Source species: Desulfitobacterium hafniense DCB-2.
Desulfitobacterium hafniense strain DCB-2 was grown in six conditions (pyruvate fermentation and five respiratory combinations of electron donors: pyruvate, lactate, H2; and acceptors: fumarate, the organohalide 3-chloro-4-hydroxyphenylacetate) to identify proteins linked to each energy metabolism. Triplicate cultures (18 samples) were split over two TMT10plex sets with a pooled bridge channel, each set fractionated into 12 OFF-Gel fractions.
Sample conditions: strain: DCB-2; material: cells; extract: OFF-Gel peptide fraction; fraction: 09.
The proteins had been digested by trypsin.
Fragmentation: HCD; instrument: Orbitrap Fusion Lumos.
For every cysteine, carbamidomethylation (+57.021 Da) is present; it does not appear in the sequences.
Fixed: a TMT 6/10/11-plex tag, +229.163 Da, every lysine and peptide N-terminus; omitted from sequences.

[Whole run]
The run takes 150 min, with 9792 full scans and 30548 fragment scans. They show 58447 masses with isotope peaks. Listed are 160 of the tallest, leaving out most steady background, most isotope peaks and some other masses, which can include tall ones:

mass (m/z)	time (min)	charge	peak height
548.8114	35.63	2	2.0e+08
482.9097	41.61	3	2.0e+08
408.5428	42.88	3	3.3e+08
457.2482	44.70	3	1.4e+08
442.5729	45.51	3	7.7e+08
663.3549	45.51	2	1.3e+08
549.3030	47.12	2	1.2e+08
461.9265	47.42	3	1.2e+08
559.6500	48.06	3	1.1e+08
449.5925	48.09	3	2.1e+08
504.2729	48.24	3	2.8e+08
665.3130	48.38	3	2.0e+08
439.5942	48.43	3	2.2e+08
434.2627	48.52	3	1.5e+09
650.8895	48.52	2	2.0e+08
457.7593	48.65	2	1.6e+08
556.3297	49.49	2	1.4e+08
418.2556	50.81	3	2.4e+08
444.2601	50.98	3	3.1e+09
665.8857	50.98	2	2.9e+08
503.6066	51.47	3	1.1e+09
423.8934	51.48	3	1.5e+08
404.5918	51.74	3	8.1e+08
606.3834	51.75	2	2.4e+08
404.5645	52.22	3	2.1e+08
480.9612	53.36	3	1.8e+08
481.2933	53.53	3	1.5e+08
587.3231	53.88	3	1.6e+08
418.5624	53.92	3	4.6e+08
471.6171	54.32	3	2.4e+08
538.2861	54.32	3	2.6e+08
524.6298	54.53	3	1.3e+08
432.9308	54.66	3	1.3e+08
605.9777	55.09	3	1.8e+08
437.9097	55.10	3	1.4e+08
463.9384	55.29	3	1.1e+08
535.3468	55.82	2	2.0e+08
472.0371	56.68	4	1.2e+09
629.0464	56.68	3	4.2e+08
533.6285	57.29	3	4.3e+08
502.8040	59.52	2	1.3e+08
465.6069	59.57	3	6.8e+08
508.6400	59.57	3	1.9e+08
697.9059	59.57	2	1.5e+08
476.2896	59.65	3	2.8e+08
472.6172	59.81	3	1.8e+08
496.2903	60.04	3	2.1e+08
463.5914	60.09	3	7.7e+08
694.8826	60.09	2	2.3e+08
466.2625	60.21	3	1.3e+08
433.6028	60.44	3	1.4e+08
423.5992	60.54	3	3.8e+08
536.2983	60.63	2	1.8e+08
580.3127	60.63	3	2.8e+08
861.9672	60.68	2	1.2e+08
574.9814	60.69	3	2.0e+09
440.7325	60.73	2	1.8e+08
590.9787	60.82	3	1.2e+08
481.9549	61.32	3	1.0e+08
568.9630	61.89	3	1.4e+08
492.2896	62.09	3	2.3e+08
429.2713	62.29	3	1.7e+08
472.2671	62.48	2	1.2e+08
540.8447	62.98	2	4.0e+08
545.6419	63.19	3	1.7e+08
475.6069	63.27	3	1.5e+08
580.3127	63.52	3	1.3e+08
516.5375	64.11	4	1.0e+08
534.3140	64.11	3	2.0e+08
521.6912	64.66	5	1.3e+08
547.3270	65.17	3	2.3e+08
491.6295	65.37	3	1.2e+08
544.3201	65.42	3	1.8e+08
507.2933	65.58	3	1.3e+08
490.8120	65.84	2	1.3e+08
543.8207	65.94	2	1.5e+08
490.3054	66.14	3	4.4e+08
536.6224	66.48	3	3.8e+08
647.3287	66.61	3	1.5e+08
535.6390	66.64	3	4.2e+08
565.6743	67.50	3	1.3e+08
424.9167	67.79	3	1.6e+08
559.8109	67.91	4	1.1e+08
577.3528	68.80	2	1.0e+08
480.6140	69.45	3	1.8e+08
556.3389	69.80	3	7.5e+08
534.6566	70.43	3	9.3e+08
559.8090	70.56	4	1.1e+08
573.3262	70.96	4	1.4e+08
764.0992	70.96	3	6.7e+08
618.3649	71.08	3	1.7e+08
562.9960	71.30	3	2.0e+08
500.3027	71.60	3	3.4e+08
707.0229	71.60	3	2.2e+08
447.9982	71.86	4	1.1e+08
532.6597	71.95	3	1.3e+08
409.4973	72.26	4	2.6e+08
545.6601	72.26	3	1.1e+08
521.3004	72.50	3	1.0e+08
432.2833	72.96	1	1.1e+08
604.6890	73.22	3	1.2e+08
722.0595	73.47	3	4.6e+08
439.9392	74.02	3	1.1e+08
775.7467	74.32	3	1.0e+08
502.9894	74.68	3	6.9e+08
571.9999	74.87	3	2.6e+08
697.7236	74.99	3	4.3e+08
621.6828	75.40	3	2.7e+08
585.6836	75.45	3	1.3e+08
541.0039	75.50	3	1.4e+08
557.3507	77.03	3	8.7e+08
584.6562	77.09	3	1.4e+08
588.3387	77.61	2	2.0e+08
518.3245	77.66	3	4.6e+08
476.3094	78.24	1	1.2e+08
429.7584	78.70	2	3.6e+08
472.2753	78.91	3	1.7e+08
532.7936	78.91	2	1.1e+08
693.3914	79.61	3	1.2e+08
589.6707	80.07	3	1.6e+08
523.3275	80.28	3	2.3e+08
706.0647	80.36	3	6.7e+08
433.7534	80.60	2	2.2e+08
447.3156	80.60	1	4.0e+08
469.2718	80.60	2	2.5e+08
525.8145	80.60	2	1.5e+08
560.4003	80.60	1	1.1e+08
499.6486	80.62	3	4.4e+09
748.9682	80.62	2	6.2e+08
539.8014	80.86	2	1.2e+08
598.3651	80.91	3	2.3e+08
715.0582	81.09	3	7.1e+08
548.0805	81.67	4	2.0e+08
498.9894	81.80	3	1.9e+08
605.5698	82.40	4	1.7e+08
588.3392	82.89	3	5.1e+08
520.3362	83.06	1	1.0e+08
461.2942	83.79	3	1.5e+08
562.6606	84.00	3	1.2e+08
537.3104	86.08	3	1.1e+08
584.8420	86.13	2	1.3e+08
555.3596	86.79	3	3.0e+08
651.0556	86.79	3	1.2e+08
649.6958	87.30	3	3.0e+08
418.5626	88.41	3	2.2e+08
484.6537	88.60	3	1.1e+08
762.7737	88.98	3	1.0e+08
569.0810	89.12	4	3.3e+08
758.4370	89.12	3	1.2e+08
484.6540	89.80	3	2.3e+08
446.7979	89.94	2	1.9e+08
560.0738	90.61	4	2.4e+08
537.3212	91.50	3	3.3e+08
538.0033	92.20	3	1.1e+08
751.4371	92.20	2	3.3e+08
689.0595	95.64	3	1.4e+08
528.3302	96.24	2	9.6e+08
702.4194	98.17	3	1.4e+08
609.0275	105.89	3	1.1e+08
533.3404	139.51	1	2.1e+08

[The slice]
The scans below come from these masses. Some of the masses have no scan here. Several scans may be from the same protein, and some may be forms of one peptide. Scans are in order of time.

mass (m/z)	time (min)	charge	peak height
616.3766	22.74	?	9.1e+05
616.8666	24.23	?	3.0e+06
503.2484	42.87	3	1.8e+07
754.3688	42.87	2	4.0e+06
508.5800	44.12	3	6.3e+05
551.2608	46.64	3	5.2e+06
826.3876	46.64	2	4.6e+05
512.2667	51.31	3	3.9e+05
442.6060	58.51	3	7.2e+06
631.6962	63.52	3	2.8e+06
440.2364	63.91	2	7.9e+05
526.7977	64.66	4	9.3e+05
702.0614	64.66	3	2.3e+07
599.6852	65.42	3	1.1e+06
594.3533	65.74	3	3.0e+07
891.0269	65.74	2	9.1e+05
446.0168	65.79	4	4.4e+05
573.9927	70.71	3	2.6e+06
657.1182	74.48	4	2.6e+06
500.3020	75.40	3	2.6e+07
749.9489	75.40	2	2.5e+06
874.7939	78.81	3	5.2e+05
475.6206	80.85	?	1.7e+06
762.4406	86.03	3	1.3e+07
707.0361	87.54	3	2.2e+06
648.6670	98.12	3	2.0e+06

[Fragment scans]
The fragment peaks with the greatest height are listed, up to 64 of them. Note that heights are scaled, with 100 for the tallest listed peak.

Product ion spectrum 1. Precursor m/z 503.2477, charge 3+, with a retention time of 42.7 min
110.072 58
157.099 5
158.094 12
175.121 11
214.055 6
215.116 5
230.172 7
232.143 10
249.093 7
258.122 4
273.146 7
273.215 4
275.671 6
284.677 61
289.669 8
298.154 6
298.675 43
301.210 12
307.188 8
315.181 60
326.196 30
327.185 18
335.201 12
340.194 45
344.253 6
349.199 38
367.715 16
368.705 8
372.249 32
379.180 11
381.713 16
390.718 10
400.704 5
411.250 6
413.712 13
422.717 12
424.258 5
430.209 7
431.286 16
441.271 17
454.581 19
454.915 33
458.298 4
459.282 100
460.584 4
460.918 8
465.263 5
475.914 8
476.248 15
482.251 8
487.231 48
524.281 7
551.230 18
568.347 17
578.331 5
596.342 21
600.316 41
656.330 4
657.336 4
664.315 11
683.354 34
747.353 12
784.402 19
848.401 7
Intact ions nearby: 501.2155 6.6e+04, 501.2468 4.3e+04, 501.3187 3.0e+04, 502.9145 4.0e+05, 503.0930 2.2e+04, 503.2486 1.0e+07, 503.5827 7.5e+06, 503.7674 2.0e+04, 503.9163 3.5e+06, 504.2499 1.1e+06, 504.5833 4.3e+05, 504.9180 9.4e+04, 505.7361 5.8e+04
Matched peaks: 175.12 (y1), 232.14 (y2), 379.18 (y3), 551.23 (y5), 664.32 (y6), 301.21 (b1), 372.25 (b2), 459.28 (b3), 596.34 (b4), 298.68 (b4²⁺), 349.20 (b5²⁺), 422.72 (b6²⁺), 158.09 (y1-NH3), 215.12 (y2-NH3), 315.18 (y3-CH4SO), 430.21 (y4-CH4SO), 487.23 (y5-CH4SO), 600.32 (y6-CH4SO), 747.35 (y7-CH4SO), 848.40 (y8-CH4SO), 441.27 (b3-H2O), 578.33 (b4-H2O), 289.67 (b4-H2O²⁺), 340.19 (b5-H2O²⁺), 413.71 (b6-H2O²⁺), 273.22 (a1), 344.25 (a2), 431.29 (a3), 568.35 (a4), 249.09 (TM(+15.99) internal), 110.07 (imm(H)), 230.17 (intact tag)
Peptide candidates: {"AASHTM(+15.99)IGDM(+15.99)GR": "confident, 99%"}
From: YdjI (Dhaf_3078, B8G040)

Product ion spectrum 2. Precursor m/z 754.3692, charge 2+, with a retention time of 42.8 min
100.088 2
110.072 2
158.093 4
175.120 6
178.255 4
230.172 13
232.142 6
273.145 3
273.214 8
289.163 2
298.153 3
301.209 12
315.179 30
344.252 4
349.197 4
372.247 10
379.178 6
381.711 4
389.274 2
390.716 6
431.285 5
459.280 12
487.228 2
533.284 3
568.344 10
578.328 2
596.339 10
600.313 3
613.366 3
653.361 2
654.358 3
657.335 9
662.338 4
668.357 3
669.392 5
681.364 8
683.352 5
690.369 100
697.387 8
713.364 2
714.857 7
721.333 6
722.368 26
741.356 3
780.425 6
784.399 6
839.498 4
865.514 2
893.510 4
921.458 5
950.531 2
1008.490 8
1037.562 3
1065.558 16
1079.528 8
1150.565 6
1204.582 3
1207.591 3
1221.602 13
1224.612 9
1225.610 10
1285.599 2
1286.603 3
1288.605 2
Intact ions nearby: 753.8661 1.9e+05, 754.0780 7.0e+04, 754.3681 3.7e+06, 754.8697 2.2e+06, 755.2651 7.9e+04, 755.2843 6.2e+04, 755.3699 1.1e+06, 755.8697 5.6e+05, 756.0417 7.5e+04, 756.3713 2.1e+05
The same neutral mass as scan 1, at another charge and at about the same time. The peaks in common include scan 1's b1, b2, b3, b4, y1, y2 and y3.
Matched peaks: 175.12 (y1), 232.14 (y2), 379.18 (y3), 301.21 (b1), 372.25 (b2), 459.28 (b3), 596.34 (b4), 697.39 (b5), 158.09 (y1-NH3), 315.18 (y3-CH4SO), 487.23 (y5-CH4SO), 600.31 (y6-CH4SO), 578.33 (b4-H2O), 780.43 (b6-CH4SO), 893.51 (b7-CH4SO), 950.53 (b8-CH4SO), 1065.56 (b9-CH4SO), 273.21 (a1), 344.25 (a2), 431.29 (a3), 568.34 (a4), 669.39 (a5), 722.37 (parent-CH4SO²⁺), 110.07 (imm(H)), 230.17 (intact tag)
Peptide candidates: {"AASHTM(+15.99)IGDM(+15.99)GR": "confident, 99%"}
From: YdjI (Dhaf_3078, B8G040)

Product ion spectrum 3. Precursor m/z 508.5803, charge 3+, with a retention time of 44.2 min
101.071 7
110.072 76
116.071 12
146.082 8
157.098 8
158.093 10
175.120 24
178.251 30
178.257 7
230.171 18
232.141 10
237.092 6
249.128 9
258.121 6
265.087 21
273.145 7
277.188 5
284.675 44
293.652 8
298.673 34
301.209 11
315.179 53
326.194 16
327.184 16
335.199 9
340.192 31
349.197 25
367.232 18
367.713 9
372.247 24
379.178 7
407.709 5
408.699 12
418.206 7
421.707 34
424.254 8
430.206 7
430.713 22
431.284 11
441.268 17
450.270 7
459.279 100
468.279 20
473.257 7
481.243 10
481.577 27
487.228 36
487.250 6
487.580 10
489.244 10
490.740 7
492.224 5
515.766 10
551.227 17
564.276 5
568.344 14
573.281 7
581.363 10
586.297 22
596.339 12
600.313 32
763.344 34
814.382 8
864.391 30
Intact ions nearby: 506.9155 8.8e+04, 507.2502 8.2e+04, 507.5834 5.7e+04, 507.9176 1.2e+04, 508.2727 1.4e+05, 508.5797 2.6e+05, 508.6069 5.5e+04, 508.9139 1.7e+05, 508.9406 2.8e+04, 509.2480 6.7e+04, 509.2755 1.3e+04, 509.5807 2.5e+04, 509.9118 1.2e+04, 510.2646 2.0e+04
Compared with scan 2, this peptide measures about 16.00 Da heavier. Shared peaks include scan 2's b1, b2, b3, b4, y1, y2 and y3.
Matched peaks: 175.12 (y1), 232.14 (y2), 379.18 (y3), 551.23 (y5), 301.21 (b1), 372.25 (b2), 459.28 (b3), 596.34 (b4), 298.67 (b4²⁺), 349.20 (b5²⁺), 430.71 (b6²⁺), 487.25 (b7²⁺), 515.77 (b8²⁺), 573.28 (b9²⁺), 158.09 (y1-NH3), 315.18 (y3-CH4SO), 430.21 (y4-CH4SO), 487.23 (y5-CH4SO), 600.31 (y6-CH4SO), 763.34 (y7-CH4SO), 864.39 (y8-CH4SO), 441.27 (b3-H2O), 340.19 (b5-H2O²⁺), 421.71 (b6-H2O²⁺), 564.28 (b9-H2O²⁺), 431.28 (a3), 568.34 (a4), 237.09 (TM(+31.99)-CO internal), 265.09 (TM(+31.99) internal), 110.07 (imm(H)), 230.17 (intact tag)
Peptide candidates: {"AASHTM(+31.99)IGDM(+15.99)GR": "fairly confident, 90%"}
From: YdjI (Dhaf_3078, B8G040)

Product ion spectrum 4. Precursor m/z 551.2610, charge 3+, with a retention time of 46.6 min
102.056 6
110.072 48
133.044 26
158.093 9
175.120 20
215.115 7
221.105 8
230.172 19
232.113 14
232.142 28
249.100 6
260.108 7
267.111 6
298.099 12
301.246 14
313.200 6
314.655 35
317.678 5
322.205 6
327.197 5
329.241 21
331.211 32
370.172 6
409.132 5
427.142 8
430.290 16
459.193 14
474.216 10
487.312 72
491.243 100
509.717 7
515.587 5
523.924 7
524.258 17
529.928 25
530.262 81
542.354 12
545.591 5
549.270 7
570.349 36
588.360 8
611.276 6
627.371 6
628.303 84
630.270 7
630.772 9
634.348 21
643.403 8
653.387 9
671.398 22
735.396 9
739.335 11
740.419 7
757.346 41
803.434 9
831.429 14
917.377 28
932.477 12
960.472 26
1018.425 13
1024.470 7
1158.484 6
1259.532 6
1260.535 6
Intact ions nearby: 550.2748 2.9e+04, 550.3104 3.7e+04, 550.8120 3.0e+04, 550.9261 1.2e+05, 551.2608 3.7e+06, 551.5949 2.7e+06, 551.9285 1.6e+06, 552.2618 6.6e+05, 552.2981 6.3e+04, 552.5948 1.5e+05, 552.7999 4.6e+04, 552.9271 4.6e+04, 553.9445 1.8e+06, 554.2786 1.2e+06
Matched peaks: 175.12 (y1), 232.14 (y2), 331.21 (y3), 491.24 (y4), 628.30 (y5), 314.66 (y5²⁺), 757.35 (y6), 917.38 (y7), 459.19 (y7²⁺), 1018.43 (y8), 509.72 (y8²⁺), 329.24 (b1), 430.29 (b2), 487.31 (b3), 634.35 (b4), 735.40 (b5), 1024.47 (b7), 739.34 (b11²⁺), 158.09 (y1-NH3), 215.12 (y2-NH3), 313.20 (y3-H2O), 474.22 (y4-NH3), 611.28 (y5-NH3), 370.17 (y6-H2O²⁺), 1158.48 (y10-CH4SO), 1259.53 (y11-CH4SO), 570.35 (b4-CH4SO), 671.40 (b5-CH4SO), 831.43 (b6-CH4SO), 960.47 (b7-CH4SO), 301.25 (a1), 529.93 (parent-CH4SO³⁺), 232.11 (CV-CO internal), 249.10 (EH-H2O internal), 260.11 (CV internal), 267.11 (EH internal), 298.10 (HC internal), 409.13 (CEH-H2O internal), 427.14 (CEH internal), 102.06 (imm(E)), 110.07 (imm(H)), 133.04 (imm(C(cam))), 230.17 (intact tag), 1260.54 (y11-CH4SO iso1)
Peptide candidates: {"VTGM(+15.99)TCEHCVGR": "confident, 99%"}
From: Copper-exporting P-type ATPase (Dhaf_3727, B8FRI3)

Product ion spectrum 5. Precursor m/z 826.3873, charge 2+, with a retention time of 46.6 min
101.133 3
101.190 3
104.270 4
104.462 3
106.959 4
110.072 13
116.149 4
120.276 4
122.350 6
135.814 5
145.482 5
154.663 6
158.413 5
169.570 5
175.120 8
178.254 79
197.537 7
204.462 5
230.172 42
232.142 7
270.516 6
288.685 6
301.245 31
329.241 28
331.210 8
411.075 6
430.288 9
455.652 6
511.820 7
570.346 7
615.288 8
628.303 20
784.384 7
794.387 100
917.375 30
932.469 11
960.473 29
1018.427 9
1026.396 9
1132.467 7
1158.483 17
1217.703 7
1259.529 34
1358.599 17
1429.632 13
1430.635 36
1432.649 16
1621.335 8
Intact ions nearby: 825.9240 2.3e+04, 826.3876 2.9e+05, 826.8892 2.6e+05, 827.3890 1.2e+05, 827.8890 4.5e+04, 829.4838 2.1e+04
Same neutral mass as scan 4, in a different charge state and at about the same time. Shared peaks include scan 4's b1, b2, y1, y2, y3, y5, y7 and y8.
Matched peaks: 175.12 (y1), 232.14 (y2), 331.21 (y3), 628.30 (y5), 917.38 (y7), 1018.43 (y8), 329.24 (b1), 430.29 (b2), 1158.48 (y10-CH4SO), 1259.53 (y11-CH4SO), 570.35 (b4-CH4SO), 960.47 (b7-CH4SO), 301.25 (a1), 794.39 (parent-CH4SO²⁺), 110.07 (imm(H)), 230.17 (intact tag)
Peptide candidates: {"VTGM(+15.99)TCEHCVGR": "confident, 99%"}
From: Copper-exporting P-type ATPase (Dhaf_3727, B8FRI3)

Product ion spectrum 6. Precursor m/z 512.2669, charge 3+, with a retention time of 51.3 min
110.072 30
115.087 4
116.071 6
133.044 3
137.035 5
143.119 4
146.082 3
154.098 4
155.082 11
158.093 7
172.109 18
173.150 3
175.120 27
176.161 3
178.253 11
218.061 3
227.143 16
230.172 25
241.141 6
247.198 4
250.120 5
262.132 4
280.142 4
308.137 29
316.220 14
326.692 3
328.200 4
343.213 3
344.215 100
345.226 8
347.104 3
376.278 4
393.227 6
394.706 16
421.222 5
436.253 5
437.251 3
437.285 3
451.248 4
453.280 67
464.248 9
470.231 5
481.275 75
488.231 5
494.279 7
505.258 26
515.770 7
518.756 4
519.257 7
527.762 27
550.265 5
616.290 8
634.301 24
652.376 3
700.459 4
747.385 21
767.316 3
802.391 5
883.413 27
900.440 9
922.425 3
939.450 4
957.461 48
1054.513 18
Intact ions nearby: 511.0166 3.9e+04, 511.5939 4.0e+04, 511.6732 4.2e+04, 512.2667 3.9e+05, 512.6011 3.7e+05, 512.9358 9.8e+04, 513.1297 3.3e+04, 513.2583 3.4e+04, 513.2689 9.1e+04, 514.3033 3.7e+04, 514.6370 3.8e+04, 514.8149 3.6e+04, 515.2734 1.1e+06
Matched peaks: 175.12 (y1), 345.23 (y3), 505.26 (y4), 634.30 (y5), 747.39 (y6), 900.44 (y7), 957.46 (y8), 1054.51 (y9), 527.76 (y9²⁺), 344.22 (b1), 481.28 (b2), 241.14 (b2²⁺), 394.71 (b5²⁺), 451.25 (b6²⁺), 515.77 (b7²⁺), 158.09 (y1-NH3), 328.20 (y3-NH3), 488.23 (y4-NH3), 616.29 (y5-H2O), 883.41 (y7-NH3), 939.45 (y8-H2O), 470.23 (y8-H2O²⁺), 518.76 (y9-H2O²⁺), 464.25 (b2-NH3), 316.22 (a1), 453.28 (a2), 155.08 (PG internal), 218.06 (CG internal), 308.14 (PGH(+15.99) internal), 347.10 (ECG internal), 421.22 (PGH(+15.99)I internal), 550.27 (PGH(+15.99)IE internal), 110.07 (imm(H)), 133.04 (imm(C(cam))), 230.17 (intact tag)
Peptide candidates: {"NHPGH(+15.99)IECGIR": "leaning, 80%", "NHP(+15.99)GHIECGIR": "doubtful, 10%"}
Localization is not certain.
From: Carboxynorspermidine decarboxylase (Dhaf_1556, B8FP81)

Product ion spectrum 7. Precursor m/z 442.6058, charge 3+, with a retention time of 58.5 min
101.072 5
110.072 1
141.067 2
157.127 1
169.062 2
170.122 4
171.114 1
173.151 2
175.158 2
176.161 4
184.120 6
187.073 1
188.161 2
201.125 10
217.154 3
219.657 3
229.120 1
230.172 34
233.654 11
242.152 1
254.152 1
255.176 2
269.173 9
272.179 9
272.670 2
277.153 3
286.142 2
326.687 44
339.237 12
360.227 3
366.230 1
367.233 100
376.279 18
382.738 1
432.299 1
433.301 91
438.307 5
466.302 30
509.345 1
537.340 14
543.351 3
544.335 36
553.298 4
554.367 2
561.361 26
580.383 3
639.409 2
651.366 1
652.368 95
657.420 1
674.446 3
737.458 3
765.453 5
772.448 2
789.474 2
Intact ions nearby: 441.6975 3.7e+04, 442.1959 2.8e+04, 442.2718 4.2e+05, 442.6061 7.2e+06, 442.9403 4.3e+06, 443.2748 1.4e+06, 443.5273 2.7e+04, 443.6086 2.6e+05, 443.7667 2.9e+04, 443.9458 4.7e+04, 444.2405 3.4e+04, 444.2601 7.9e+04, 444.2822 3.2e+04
Matched peaks: 376.28 (y1), 789.47 (y5), 367.23 (b1), 184.12 (b1²⁺), 537.34 (b3), 269.17 (b3²⁺), 657.42 (y4-H2O), 772.45 (y5-NH3), 339.24 (a1), 509.35 (a3), 110.07 (imm(H)), 230.17 (intact tag)
Peptide candidates: {"HLGNEVAK": "leaning, 80%", "none of these": "doubtful, 20%"}
From: 3'-phosphate/5'-hydroxy nucleic acid ligase (Dhaf_2546, B8FV64), if the peptide is right

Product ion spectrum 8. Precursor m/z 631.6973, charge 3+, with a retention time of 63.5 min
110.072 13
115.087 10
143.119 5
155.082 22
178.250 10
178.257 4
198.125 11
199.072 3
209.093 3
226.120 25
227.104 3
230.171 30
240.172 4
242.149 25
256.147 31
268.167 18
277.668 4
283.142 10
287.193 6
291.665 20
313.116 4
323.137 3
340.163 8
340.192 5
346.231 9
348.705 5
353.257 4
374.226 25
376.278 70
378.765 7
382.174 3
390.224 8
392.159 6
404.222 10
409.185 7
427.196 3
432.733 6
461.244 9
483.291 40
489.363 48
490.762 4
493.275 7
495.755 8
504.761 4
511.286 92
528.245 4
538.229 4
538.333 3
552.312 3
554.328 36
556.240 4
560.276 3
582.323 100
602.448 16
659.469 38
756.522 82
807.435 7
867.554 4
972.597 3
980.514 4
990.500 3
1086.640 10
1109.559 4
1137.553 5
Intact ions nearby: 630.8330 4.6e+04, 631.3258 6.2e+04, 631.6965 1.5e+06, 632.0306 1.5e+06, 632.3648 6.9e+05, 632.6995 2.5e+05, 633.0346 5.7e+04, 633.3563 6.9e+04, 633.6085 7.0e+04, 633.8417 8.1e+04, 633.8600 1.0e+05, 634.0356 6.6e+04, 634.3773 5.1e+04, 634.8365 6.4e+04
Matched peaks: 376.28 (y1), 489.36 (y2), 602.45 (y3), 659.47 (y4), 756.52 (y5), 378.77 (y5²⁺), 972.60 (y7), 1086.64 (y9), 287.19 (b1), 374.23 (b2), 511.29 (b3), 256.15 (b3²⁺), 582.32 (b4), 291.67 (b4²⁺), 340.19 (b5²⁺), 807.44 (b6), 404.22 (b6²⁺), 432.73 (b7²⁺), 461.24 (b8²⁺), 504.76 (b9²⁺), 1137.55 (b10), 867.55 (y6-H2O), 493.28 (b3-H2O), 990.50 (b9-H2O), 495.76 (b9-H2O²⁺), 560.28 (b10-H2O²⁺), 346.23 (a2), 483.29 (a3), 554.33 (a4), 1109.56 (a10), 155.08 (PG internal), 198.13 (PQ-CO internal), 209.09 (EP-H2O internal), 226.12 (PQ internal), 227.10 (EP internal), 268.17 (PGL internal), 283.14 (PQG internal), 340.16 (PQGG internal), 427.20 (PQGGS internal), 556.24 (PQGGSE internal), 110.07 (imm(H)), 230.17 (intact tag)
Peptide candidates: {"GSHAPQGGSEPGLIK": "confident, 99%"}
From: YdjI (Dhaf_3078, B8G040)

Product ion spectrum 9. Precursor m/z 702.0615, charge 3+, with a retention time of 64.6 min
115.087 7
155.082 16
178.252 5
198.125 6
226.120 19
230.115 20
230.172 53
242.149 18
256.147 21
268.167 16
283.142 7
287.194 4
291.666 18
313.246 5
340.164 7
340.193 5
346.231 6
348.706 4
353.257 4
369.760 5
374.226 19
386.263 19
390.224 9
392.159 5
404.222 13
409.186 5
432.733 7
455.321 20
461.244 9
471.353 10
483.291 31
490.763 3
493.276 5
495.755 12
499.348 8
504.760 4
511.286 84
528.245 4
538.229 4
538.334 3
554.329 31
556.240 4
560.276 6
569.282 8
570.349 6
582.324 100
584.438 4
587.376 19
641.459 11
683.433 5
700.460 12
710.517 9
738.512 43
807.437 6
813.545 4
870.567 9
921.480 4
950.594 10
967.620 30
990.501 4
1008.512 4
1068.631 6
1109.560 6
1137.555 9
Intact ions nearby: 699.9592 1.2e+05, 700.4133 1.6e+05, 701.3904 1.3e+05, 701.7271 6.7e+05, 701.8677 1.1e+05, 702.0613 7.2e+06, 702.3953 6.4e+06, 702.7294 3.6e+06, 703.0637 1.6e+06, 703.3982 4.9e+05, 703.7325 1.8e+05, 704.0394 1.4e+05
Compared with scan 8, this peptide measures about 211.09 Da heavier. Shared peaks include that scan's b4²⁺, b5²⁺, b6, b6²⁺, b7²⁺, b8²⁺, b9²⁺ and b10. Moved by the same mass: scan 8's y1 to 587.38 (y3 here), y2 to 700.46 (y4 here), y3 to 813.55 (y5 here), y4 to 870.57 (y6 here), y5 to 967.62 (y7 here).
Matched peaks: 230.12 (y2), 587.38 (y3), 700.46 (y4), 813.55 (y5), 870.57 (y6), 967.62 (y7), 287.19 (b1), 374.23 (b2), 511.29 (b3), 256.15 (b3²⁺), 582.32 (b4), 291.67 (b4²⁺), 340.19 (b5²⁺), 807.44 (b6), 404.22 (b6²⁺), 432.73 (b7²⁺), 921.48 (b8), 461.24 (b8²⁺), 1008.51 (b9), 504.76 (b9²⁺), 1137.56 (b10), 569.28 (b10²⁺), 570.35 (y3-NH3), 683.43 (y4-NH3), 950.59 (y7-NH3), 493.28 (b3-H2O), 990.50 (b9-H2O), 495.76 (b9-H2O²⁺), 560.28 (b10-H2O²⁺), 346.23 (a2), 483.29 (a3), 554.33 (a4), 1109.56 (a10), 155.08 (PG internal), 198.13 (PQ-CO internal), 226.12 (PQ internal), 268.17 (PGL internal), 283.14 (PQG internal), 340.16 (PQGG internal), 455.32 (KP internal), 471.35 (IK internal), 556.24 (PQGGSE internal), 584.44 (LIK internal), 641.46 (GLIK internal), 738.51 (PGLIK internal), 230.17 (intact tag)
Peptide candidates: {"GSHAPQGGSEPGLIKPN": "confident, 99%"}
From: YdjI (Dhaf_3078, B8G040)

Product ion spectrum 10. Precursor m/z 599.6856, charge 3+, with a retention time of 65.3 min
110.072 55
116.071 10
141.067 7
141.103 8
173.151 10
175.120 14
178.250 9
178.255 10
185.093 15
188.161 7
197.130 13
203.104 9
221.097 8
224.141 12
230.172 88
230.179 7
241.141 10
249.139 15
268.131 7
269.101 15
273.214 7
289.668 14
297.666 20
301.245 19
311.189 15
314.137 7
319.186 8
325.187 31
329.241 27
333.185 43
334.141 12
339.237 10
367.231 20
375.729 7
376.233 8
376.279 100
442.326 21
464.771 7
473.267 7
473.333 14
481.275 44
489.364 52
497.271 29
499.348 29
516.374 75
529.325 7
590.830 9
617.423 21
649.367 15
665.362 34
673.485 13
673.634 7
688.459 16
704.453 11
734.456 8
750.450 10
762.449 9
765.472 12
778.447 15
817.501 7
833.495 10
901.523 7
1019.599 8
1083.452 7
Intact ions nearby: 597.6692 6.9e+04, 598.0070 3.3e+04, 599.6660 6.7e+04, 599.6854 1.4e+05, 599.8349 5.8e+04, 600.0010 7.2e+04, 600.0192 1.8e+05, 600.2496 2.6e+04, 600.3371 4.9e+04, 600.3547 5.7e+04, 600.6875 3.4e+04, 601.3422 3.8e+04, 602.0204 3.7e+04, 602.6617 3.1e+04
Matched peaks: 376.28 (y1), 489.36 (y2), 617.42 (y3), 688.46 (y4), 817.50 (y5), 1019.60 (y7), 367.23 (b1), 481.28 (b2), 241.14 (b2²⁺), 297.67 (b3²⁺), 665.36 (b4), 333.19 (b4²⁺), 778.45 (b5), 901.52 (y6-NH3), 339.24 (a1), 750.45 (a5), 110.07 (imm(H)), 230.17 (intact tag)
Peptide candidates: {"HNP(+15.99)AITTEAQIK": "leaning, 70%", "none of these": "doubtful, 30%"}
From: Copper-exporting P-type ATPase (Dhaf_3727, B8FRI3), if the peptide is right

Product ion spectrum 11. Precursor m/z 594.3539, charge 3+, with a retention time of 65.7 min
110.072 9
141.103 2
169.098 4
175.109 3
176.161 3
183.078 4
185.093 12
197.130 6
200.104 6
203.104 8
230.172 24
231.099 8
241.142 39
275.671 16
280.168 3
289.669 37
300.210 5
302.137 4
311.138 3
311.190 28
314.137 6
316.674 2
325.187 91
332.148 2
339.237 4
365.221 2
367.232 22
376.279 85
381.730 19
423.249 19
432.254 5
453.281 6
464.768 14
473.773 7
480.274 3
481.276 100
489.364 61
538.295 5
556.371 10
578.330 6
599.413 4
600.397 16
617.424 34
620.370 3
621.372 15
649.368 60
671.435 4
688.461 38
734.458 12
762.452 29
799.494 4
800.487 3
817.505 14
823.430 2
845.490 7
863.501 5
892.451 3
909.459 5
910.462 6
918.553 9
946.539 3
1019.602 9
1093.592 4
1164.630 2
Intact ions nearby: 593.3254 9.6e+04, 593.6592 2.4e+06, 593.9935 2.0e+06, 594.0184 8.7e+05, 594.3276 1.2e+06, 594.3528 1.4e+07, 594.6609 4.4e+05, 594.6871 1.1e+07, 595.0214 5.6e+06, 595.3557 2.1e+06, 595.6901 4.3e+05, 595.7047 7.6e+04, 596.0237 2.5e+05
Matched peaks: 376.28 (y1), 489.36 (y2), 617.42 (y3), 688.46 (y4), 817.51 (y5), 918.55 (y6), 1019.60 (y7), 367.23 (b1), 481.28 (b2), 241.14 (b2²⁺), 578.33 (b3), 289.67 (b3²⁺), 649.37 (b4), 325.19 (b4²⁺), 762.45 (b5), 381.73 (b5²⁺), 863.50 (b6), 432.25 (b6²⁺), 1093.59 (b8), 1164.63 (b9), 599.41 (y3-H2O), 600.40 (y3-NH3), 671.44 (y4-NH3), 799.49 (y5-H2O), 316.67 (b4-NH3²⁺), 845.49 (b6-H2O), 423.25 (b6-H2O²⁺), 946.54 (b7-H2O), 473.77 (b7-H2O²⁺), 538.30 (b8-H2O²⁺), 339.24 (a1), 453.28 (a2), 621.37 (a4), 734.46 (a5), 141.10 (PA-CO internal), 169.10 (PA internal), 175.11 (TT-CO internal), 185.09 (TT-H2O internal), 200.10 (AQ internal), 203.10 (TT internal), 231.10 (TE internal), 302.14 (TEA internal), 314.14 (TTE-H2O internal), 332.15 (TTE internal), 110.07 (imm(H)), 230.17 (intact tag)
Peptide candidates: {"HNPAITTEAQIK": "confident, 99%"}
From: Copper-exporting P-type ATPase (Dhaf_3727, B8FRI3)

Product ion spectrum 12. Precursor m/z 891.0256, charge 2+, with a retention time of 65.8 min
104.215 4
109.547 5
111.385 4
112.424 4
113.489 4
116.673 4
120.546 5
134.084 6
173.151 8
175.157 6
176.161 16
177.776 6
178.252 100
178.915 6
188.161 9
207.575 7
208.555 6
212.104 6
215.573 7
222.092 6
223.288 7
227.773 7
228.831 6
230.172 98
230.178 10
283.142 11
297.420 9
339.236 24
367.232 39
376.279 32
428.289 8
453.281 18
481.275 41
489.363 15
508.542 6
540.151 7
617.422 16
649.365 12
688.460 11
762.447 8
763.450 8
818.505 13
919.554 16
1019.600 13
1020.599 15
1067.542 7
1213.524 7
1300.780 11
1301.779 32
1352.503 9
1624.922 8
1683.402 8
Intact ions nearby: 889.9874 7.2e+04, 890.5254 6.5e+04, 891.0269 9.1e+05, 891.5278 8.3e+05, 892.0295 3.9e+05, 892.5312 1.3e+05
Same neutral mass as scan 11, in a different charge state and at about the same time. Shared peaks include scan 11's b2, b4, b5, y1, y2, y3, y4 and y7.
Matched peaks: 376.28 (y1), 489.36 (y2), 617.42 (y3), 688.46 (y4), 1019.60 (y7), 1300.78 (y10), 367.23 (b1), 481.28 (b2), 649.37 (b4), 762.45 (b5), 339.24 (a1), 453.28 (a2), 283.14 (NPA internal), 230.17 (intact tag), 1020.60 (y7 iso1)
Peptide candidates: {"HNPAITTEAQIK": "confident, 99%"}
From: Copper-exporting P-type ATPase (Dhaf_3727, B8FRI3)

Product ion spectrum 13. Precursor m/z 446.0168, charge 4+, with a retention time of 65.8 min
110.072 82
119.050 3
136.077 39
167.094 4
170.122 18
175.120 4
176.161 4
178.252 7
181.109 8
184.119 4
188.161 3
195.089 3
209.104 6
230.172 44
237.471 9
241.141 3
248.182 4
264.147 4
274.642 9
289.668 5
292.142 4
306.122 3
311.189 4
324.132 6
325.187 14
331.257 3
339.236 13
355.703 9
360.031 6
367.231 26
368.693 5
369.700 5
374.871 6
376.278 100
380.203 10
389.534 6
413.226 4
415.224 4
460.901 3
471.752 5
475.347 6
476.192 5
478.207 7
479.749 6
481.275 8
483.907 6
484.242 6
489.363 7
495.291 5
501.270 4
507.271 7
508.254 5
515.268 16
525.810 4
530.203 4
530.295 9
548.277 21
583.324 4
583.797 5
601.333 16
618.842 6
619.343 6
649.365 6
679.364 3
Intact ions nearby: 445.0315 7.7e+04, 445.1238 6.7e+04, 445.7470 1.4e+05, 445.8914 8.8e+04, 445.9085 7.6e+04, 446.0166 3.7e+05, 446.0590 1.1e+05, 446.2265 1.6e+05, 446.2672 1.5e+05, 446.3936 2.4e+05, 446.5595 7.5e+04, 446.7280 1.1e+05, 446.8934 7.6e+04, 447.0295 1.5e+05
Same neutral mass as scan 12, in a different charge state and at about the same time. Recurring here: that scan's b1, b2, b4, y1 and y2.
Matched peaks: 376.28 (y1), 489.36 (y2), 367.23 (b1), 184.12 (b1²⁺), 481.28 (b2), 241.14 (b2²⁺), 289.67 (b3²⁺), 649.37 (b4), 325.19 (b4²⁺), 339.24 (a1), 110.07 (imm(H)), 230.17 (intact tag)
Peptide candidates: {"HNPAITTEAQIK": "confident, 99%"}
From: Copper-exporting P-type ATPase (Dhaf_3727, B8FRI3)

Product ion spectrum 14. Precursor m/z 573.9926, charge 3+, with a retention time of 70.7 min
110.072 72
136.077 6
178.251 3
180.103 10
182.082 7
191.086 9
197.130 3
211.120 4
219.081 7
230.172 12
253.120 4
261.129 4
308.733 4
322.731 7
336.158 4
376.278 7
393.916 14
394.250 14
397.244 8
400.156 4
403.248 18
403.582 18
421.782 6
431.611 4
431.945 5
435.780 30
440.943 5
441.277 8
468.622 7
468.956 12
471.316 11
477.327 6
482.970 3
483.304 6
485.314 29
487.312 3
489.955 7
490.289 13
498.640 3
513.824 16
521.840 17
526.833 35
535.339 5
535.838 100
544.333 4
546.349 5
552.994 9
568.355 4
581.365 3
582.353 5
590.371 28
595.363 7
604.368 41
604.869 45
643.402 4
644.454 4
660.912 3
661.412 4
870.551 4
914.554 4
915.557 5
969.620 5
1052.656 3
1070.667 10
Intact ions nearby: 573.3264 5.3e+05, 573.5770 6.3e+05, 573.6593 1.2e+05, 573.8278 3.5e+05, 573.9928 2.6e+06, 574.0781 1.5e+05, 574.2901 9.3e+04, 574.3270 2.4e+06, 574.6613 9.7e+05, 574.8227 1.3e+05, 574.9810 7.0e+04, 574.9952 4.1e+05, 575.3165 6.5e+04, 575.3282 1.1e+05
Matched peaks: 182.08 (y1), 253.12 (y2), 400.16 (y3), 644.45 (b2), 322.73 (b2²⁺), 870.55 (b4), 435.78 (b4²⁺), 969.62 (b5), 485.31 (b5²⁺), 1070.67 (b6), 535.84 (b6²⁺), 604.37 (b7²⁺), 660.91 (b8²⁺), 336.16 (y3-CH4SO), 1052.66 (b6-H2O), 526.83 (b6-H2O²⁺), 595.36 (b7-H2O²⁺), 191.09 (M(+15.99)A-CO internal), 219.08 (M(+15.99)A internal), 261.13 (LM(+15.99) internal), 110.07 (imm(H)), 136.08 (imm(Y)), 230.17 (intact tag), 604.87 (b7²⁺ iso1), 661.41 (b8²⁺ iso1)
Peptide candidates: {"GKPEVTHLM(+15.99)AY": "confident, 99%"}
From: Copper-exporting P-type ATPase (Dhaf_3727, B8FRI3)

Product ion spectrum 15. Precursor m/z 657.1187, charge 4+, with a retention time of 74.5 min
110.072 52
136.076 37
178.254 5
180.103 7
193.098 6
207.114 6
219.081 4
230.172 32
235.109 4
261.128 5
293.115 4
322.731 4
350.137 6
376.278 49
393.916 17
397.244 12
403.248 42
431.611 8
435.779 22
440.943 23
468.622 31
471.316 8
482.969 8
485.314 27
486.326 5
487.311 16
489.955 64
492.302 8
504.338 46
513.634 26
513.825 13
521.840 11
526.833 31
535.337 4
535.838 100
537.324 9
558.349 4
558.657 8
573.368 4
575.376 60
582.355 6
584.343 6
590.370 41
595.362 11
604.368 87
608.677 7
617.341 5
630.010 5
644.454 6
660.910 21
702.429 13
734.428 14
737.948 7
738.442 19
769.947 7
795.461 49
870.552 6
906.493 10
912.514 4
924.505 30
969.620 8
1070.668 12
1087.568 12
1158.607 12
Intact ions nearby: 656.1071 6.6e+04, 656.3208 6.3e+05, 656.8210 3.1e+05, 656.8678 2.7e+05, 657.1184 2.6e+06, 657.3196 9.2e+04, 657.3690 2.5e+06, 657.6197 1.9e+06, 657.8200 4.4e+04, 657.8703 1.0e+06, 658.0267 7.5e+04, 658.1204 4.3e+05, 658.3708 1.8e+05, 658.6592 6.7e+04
Against scan 14, the neutral mass is about 905.49 Da heavier. The peaks in common include that scan's b4, b4²⁺, b5, b5²⁺, b6, b6²⁺, b7²⁺ and b8²⁺. Shifted by that mass: that scan's y1 to 1087.57 (y7 here), y2 to 1158.61 (y8 here).
Matched peaks: 376.28 (y1), 504.34 (y2), 575.38 (y3), 738.44 (y4), 795.46 (y5), 924.51 (y6), 1087.57 (y7), 1158.61 (y8), 644.45 (b2), 322.73 (b2²⁺), 870.55 (b4), 435.78 (b4²⁺), 969.62 (b5), 485.31 (b5²⁺), 1070.67 (b6), 535.84 (b6²⁺), 604.37 (b7²⁺), 403.25 (b7³⁺), 660.91 (b8²⁺), 440.94 (b8³⁺), 734.43 (b9²⁺), 489.96 (b9³⁺), 769.95 (b10²⁺), 513.63 (b10³⁺), 630.01 (b13³⁺), 486.33 (y2-H2O), 487.31 (y2-NH3), 558.35 (y3-NH3), 906.49 (y6-H2O), 526.83 (b6-H2O²⁺), 595.36 (b7-H2O²⁺), 207.11 (AY-CO internal), 219.08 (M(+15.99)A internal), 235.11 (AY internal), 261.13 (LM(+15.99) internal), 293.12 (YE internal), 350.14 (YEG internal), 110.07 (imm(H)), 136.08 (imm(Y)), 230.17 (intact tag)
Peptide candidates: {"GKPEVTHLM(+15.99)AYEGYAQK": "confident, 99%"}
From: Copper-exporting P-type ATPase (Dhaf_3727, B8FRI3)

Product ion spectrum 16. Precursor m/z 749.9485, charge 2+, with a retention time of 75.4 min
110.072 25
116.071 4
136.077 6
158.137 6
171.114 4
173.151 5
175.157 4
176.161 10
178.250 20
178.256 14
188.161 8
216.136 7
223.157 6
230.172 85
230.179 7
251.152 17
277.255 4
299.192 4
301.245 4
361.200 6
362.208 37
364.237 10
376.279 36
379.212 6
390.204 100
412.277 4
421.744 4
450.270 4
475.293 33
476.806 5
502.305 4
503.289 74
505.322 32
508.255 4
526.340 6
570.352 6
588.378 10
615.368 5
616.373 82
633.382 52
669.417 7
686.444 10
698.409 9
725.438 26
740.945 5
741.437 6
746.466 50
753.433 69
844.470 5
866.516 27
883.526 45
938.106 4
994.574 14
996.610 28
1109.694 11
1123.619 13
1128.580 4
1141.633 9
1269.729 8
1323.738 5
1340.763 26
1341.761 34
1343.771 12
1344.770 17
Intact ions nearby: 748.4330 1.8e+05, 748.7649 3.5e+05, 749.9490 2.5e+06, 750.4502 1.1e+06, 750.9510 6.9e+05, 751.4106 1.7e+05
Matched peaks: 376.28 (y1), 505.32 (y2), 633.38 (y3), 746.47 (y4), 883.53 (y5), 996.61 (y6), 1109.69 (y7), 390.20 (b1), 503.29 (b2), 616.37 (b3), 753.43 (b4), 866.52 (b5), 994.57 (b6), 1123.62 (b7), 615.37 (y3-H2O), 362.21 (a1), 475.29 (a2), 588.38 (a3), 725.44 (a4), 740.95 (parent-H2O²⁺), 741.44 (parent-NH3²⁺), 223.16 (LH-CO internal), 251.15 (LH internal), 364.24 (ILH internal), 379.21 (HLQ internal), 508.26 (HLQE internal), 110.07 (imm(H)), 230.17 (intact tag)
Peptide candidates: {"CILHLQEK": "confident, 99%"}
From: Carboxynorspermidine decarboxylase (Dhaf_1556, B8FP81)

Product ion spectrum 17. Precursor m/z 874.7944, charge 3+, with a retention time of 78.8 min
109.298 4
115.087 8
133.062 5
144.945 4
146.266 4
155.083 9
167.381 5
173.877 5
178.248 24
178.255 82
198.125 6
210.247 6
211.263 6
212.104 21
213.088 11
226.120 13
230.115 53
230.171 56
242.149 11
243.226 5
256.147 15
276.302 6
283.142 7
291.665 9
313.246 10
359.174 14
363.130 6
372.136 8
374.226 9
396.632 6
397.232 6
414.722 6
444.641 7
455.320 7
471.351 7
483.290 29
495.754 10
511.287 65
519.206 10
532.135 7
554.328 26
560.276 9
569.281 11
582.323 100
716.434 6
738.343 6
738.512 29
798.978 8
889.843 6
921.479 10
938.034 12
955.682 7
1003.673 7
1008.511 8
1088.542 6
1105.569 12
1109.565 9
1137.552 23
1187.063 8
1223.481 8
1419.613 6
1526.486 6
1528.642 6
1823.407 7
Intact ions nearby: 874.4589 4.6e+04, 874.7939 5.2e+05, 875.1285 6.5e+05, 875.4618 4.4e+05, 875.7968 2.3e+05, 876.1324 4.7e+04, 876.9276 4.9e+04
Against scan 9, this peptide measures about 518.20 Da heavier. Recurring here: that scan's b3²⁺, b4, b4²⁺, b8, b9, b10, b10²⁺ and y2. Moved by the same mass: scan 9's y3 to 1105.57 (y7 here).
Matched peaks: 133.06 (y1), 230.12 (y2), 1105.57 (y7), 374.23 (b2), 511.29 (b3), 256.15 (b3²⁺), 582.32 (b4), 291.67 (b4²⁺), 921.48 (b8), 1008.51 (b9), 1137.55 (b10), 569.28 (b10²⁺), 938.03 (b15²⁺), 212.10 (y2-H2O), 213.09 (y2-NH3), 372.14 (y3-H2O), 519.21 (y4-H2O), 1088.54 (y7-NH3), 495.75 (b9-H2O²⁺), 560.28 (b10-H2O²⁺), 483.29 (a3), 554.33 (a4), 1109.57 (a10), 155.08 (PG internal), 198.13 (PQ-CO internal), 226.12 (PQ internal), 283.14 (PQG internal), 359.17 (PNF internal), 455.32 (KP internal), 471.35 (IK internal), 716.43 (KPNF internal), 738.51 (PGLIK internal), 230.17 (intact tag)
Peptide candidates: {"GSHAPQGGSEPGLIKPNFCPN": "confident, 99%"}
From: YdjI (Dhaf_3078, B8G040)

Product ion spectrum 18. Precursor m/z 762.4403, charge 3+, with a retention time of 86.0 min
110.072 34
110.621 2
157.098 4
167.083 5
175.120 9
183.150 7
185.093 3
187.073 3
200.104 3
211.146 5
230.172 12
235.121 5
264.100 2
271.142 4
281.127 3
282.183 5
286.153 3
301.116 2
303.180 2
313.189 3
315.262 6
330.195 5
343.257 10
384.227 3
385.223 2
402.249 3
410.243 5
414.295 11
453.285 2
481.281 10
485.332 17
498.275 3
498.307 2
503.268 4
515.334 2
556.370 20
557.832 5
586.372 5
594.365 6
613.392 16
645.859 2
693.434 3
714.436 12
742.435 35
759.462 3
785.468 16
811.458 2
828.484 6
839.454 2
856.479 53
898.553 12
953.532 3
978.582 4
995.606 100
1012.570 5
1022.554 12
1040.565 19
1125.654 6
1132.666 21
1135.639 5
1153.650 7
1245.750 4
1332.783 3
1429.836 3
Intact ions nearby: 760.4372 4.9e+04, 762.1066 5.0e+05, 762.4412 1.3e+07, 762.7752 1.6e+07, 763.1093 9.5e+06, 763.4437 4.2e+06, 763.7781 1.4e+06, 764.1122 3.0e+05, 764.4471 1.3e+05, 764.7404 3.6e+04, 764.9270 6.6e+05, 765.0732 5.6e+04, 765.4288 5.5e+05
Matched peaks: 175.12 (y1), 303.18 (y2), 402.25 (y3), 515.33 (y4), 586.37 (y5), 714.44 (y6), 785.47 (y7), 898.55 (y8), 995.61 (y9), 498.31 (y9²⁺), 1132.67 (y10), 1245.75 (y11), 1332.78 (y12), 1429.84 (y13), 343.26 (b1), 414.30 (b2), 485.33 (b3), 556.37 (b4), 613.39 (b5), 742.44 (b6), 856.48 (b7), 953.53 (b8), 1040.57 (b9), 1153.65 (b10), 645.86 (b11²⁺), 286.15 (y2-NH3), 385.22 (y3-NH3), 978.58 (y9-NH3), 839.45 (b7-NH3), 1022.55 (b9-H2O), 1135.64 (b10-H2O), 315.26 (a1), 828.48 (a7), 1012.57 (a9), 1125.65 (a10), 157.10 (PS-CO internal), 167.08 (PS-H2O internal), 183.15 (PL-CO internal), 185.09 (PS internal), 187.07 (GE internal), 200.10 (AQ internal), 211.15 (PL internal), 235.12 (HP internal), 271.14 (AQA internal), 282.18 (PLA internal), 301.12 (GEN internal), 313.19 (LAQ internal), 384.23 (LAQA internal), 410.24 (PLAQ internal), 481.28 (PLAQA internal), 594.37 (PLAQAI internal), 110.07 (imm(H)), 230.17 (intact tag)
Peptide candidates: {"IAAAGENPSIHPLAQAIVQR": "confident, 99%"}
From: Copper-exporting P-type ATPase (Dhaf_3727, B8FRI3)

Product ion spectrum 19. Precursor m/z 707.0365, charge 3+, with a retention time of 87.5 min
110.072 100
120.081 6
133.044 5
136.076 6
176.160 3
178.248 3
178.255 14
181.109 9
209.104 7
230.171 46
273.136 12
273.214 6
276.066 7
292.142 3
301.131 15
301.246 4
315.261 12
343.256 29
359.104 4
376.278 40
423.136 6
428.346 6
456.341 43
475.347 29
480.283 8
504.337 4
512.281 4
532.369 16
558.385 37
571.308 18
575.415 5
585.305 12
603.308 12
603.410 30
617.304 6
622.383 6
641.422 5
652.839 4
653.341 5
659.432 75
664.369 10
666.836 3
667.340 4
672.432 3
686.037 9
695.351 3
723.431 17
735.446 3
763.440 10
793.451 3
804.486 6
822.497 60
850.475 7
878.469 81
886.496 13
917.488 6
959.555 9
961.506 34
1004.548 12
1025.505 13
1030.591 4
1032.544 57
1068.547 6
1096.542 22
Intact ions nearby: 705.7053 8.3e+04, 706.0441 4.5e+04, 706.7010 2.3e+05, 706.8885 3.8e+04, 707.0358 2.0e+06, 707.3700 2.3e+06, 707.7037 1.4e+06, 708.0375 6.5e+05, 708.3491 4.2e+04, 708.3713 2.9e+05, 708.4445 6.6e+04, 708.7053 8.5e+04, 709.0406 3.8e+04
Matched peaks: 376.28 (y1), 475.35 (y2), 622.38 (y3), 723.43 (y4), 886.50 (y5), 512.28 (y6²⁺), 343.26 (b1), 456.34 (b2), 603.41 (b3), 763.44 (b4), 878.47 (b5), 1025.51 (b6), 1096.54 (b7), 617.30 (b8²⁺), 558.39 (y3-CH4SO), 659.43 (y4-CH4SO), 822.50 (y5-CH4SO), 959.56 (y6-CH4SO), 480.28 (y6-CH4SO²⁺), 1030.59 (y7-CH4SO), 961.51 (b6-CH4SO), 1032.54 (b7-CH4SO), 315.26 (a1), 428.35 (a2), 575.42 (a3), 735.45 (a4), 850.48 (a5), 1068.55 (a7), 181.11 (AH-CO internal), 209.10 (AH internal), 273.14 (HY-CO internal), 276.07 (CD internal), 301.13 (HY internal), 423.14 (FCD internal), 110.07 (imm(H)), 120.08 (imm(F)), 133.04 (imm(C(cam))), 136.08 (imm(Y)), 230.17 (intact tag)
Peptide candidates: {"LIFCDM(+15.99)AHYTM(+15.99)VK": "confident, 99%"}
From: Carboxynorspermidine decarboxylase (Dhaf_1556, B8FP81)

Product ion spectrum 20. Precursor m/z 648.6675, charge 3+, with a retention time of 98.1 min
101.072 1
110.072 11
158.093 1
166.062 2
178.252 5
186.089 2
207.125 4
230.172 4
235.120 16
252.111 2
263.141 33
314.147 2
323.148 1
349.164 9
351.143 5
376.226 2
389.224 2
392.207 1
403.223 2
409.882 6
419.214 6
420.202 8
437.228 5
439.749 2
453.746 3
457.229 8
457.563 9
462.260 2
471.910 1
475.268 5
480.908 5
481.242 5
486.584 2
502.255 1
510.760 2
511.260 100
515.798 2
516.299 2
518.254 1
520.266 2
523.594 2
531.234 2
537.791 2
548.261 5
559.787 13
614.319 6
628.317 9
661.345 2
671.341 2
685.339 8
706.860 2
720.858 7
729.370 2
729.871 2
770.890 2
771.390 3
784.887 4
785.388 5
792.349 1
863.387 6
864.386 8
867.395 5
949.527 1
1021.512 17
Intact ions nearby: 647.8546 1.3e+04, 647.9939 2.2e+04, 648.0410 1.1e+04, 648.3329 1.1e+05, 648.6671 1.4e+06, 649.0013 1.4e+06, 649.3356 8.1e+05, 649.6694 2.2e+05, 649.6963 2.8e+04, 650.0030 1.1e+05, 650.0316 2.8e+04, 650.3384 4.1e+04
Matched peaks: none
Peptide candidates: no confident match

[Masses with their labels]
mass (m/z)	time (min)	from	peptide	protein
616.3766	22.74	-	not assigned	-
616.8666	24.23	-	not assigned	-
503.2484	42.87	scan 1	AASHTM(+15.99)IGDM(+15.99)GR	YdjI (B8G040)
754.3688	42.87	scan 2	AASHTM(+15.99)IGDM(+15.99)GR	YdjI (B8G040)
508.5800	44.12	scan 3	AASHTM(+31.99)IGDM(+15.99)GR	YdjI (B8G040)
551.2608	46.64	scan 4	VTGM(+15.99)TCEHCVGR	Copper-exporting P-type ATPase (B8FRI3)
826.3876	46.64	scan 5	VTGM(+15.99)TCEHCVGR	Copper-exporting P-type ATPase (B8FRI3)
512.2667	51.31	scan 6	NHPGH(+15.99)IECGIR (site uncertain)	Carboxynorspermidine decarboxylase (B8FP81)
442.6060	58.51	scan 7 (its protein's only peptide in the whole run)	HLGNEVAK (uncertain)	3'-phosphate/5'-hydroxy nucleic acid ligase (B8FV64), if the peptide is right (rests on one peptide)
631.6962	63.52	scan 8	GSHAPQGGSEPGLIK	YdjI (B8G040)
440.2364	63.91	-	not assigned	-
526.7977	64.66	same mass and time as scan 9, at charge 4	GSHAPQGGSEPGLIKPN	YdjI (B8G040)
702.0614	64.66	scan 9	GSHAPQGGSEPGLIKPN	YdjI (B8G040)
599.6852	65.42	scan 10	HNP(+15.99)AITTEAQIK (uncertain)	Copper-exporting P-type ATPase (B8FRI3), if the peptide is right
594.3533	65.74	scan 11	HNPAITTEAQIK	Copper-exporting P-type ATPase (B8FRI3)
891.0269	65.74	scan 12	HNPAITTEAQIK	Copper-exporting P-type ATPase (B8FRI3)
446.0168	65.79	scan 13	HNPAITTEAQIK	Copper-exporting P-type ATPase (B8FRI3)
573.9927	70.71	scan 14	GKPEVTHLM(+15.99)AY	Copper-exporting P-type ATPase (B8FRI3)
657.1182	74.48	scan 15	GKPEVTHLM(+15.99)AYEGYAQK	Copper-exporting P-type ATPase (B8FRI3)
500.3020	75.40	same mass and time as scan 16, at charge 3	CILHLQEK	Carboxynorspermidine decarboxylase (B8FP81)
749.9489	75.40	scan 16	CILHLQEK	Carboxynorspermidine decarboxylase (B8FP81)
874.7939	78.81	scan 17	GSHAPQGGSEPGLIKPNFCPN	YdjI (B8G040)
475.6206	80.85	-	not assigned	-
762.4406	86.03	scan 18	IAAAGENPSIHPLAQAIVQR	Copper-exporting P-type ATPase (B8FRI3)
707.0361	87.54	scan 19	LIFCDM(+15.99)AHYTM(+15.99)VK	Carboxynorspermidine decarboxylase (B8FP81)
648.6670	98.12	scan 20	not assigned	-

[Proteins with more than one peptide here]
- Scans 1, 2, 3, 8, 9 and 17: 4 peptides of YdjI (Dhaf_3078, B8G040). These scans cover residues 227-238 and 291-311 of its 330 residues.
- Scans 4, 5, 11, 12, 13, 14, 15 and 18: 5 peptides of Copper-exporting P-type ATPase (Dhaf_3727, B8FRI3). These scans cover residues 10-21, 131-142, 669-685 and 690-709 of its 976 residues. Scan 10 may belong here too.
- Scans 6, 16 and 19: 3 peptides of Carboxynorspermidine decarboxylase (Dhaf_1556, B8FP81). These scans cover residues 117-127, 222-229 and 327-339 of its 376 residues.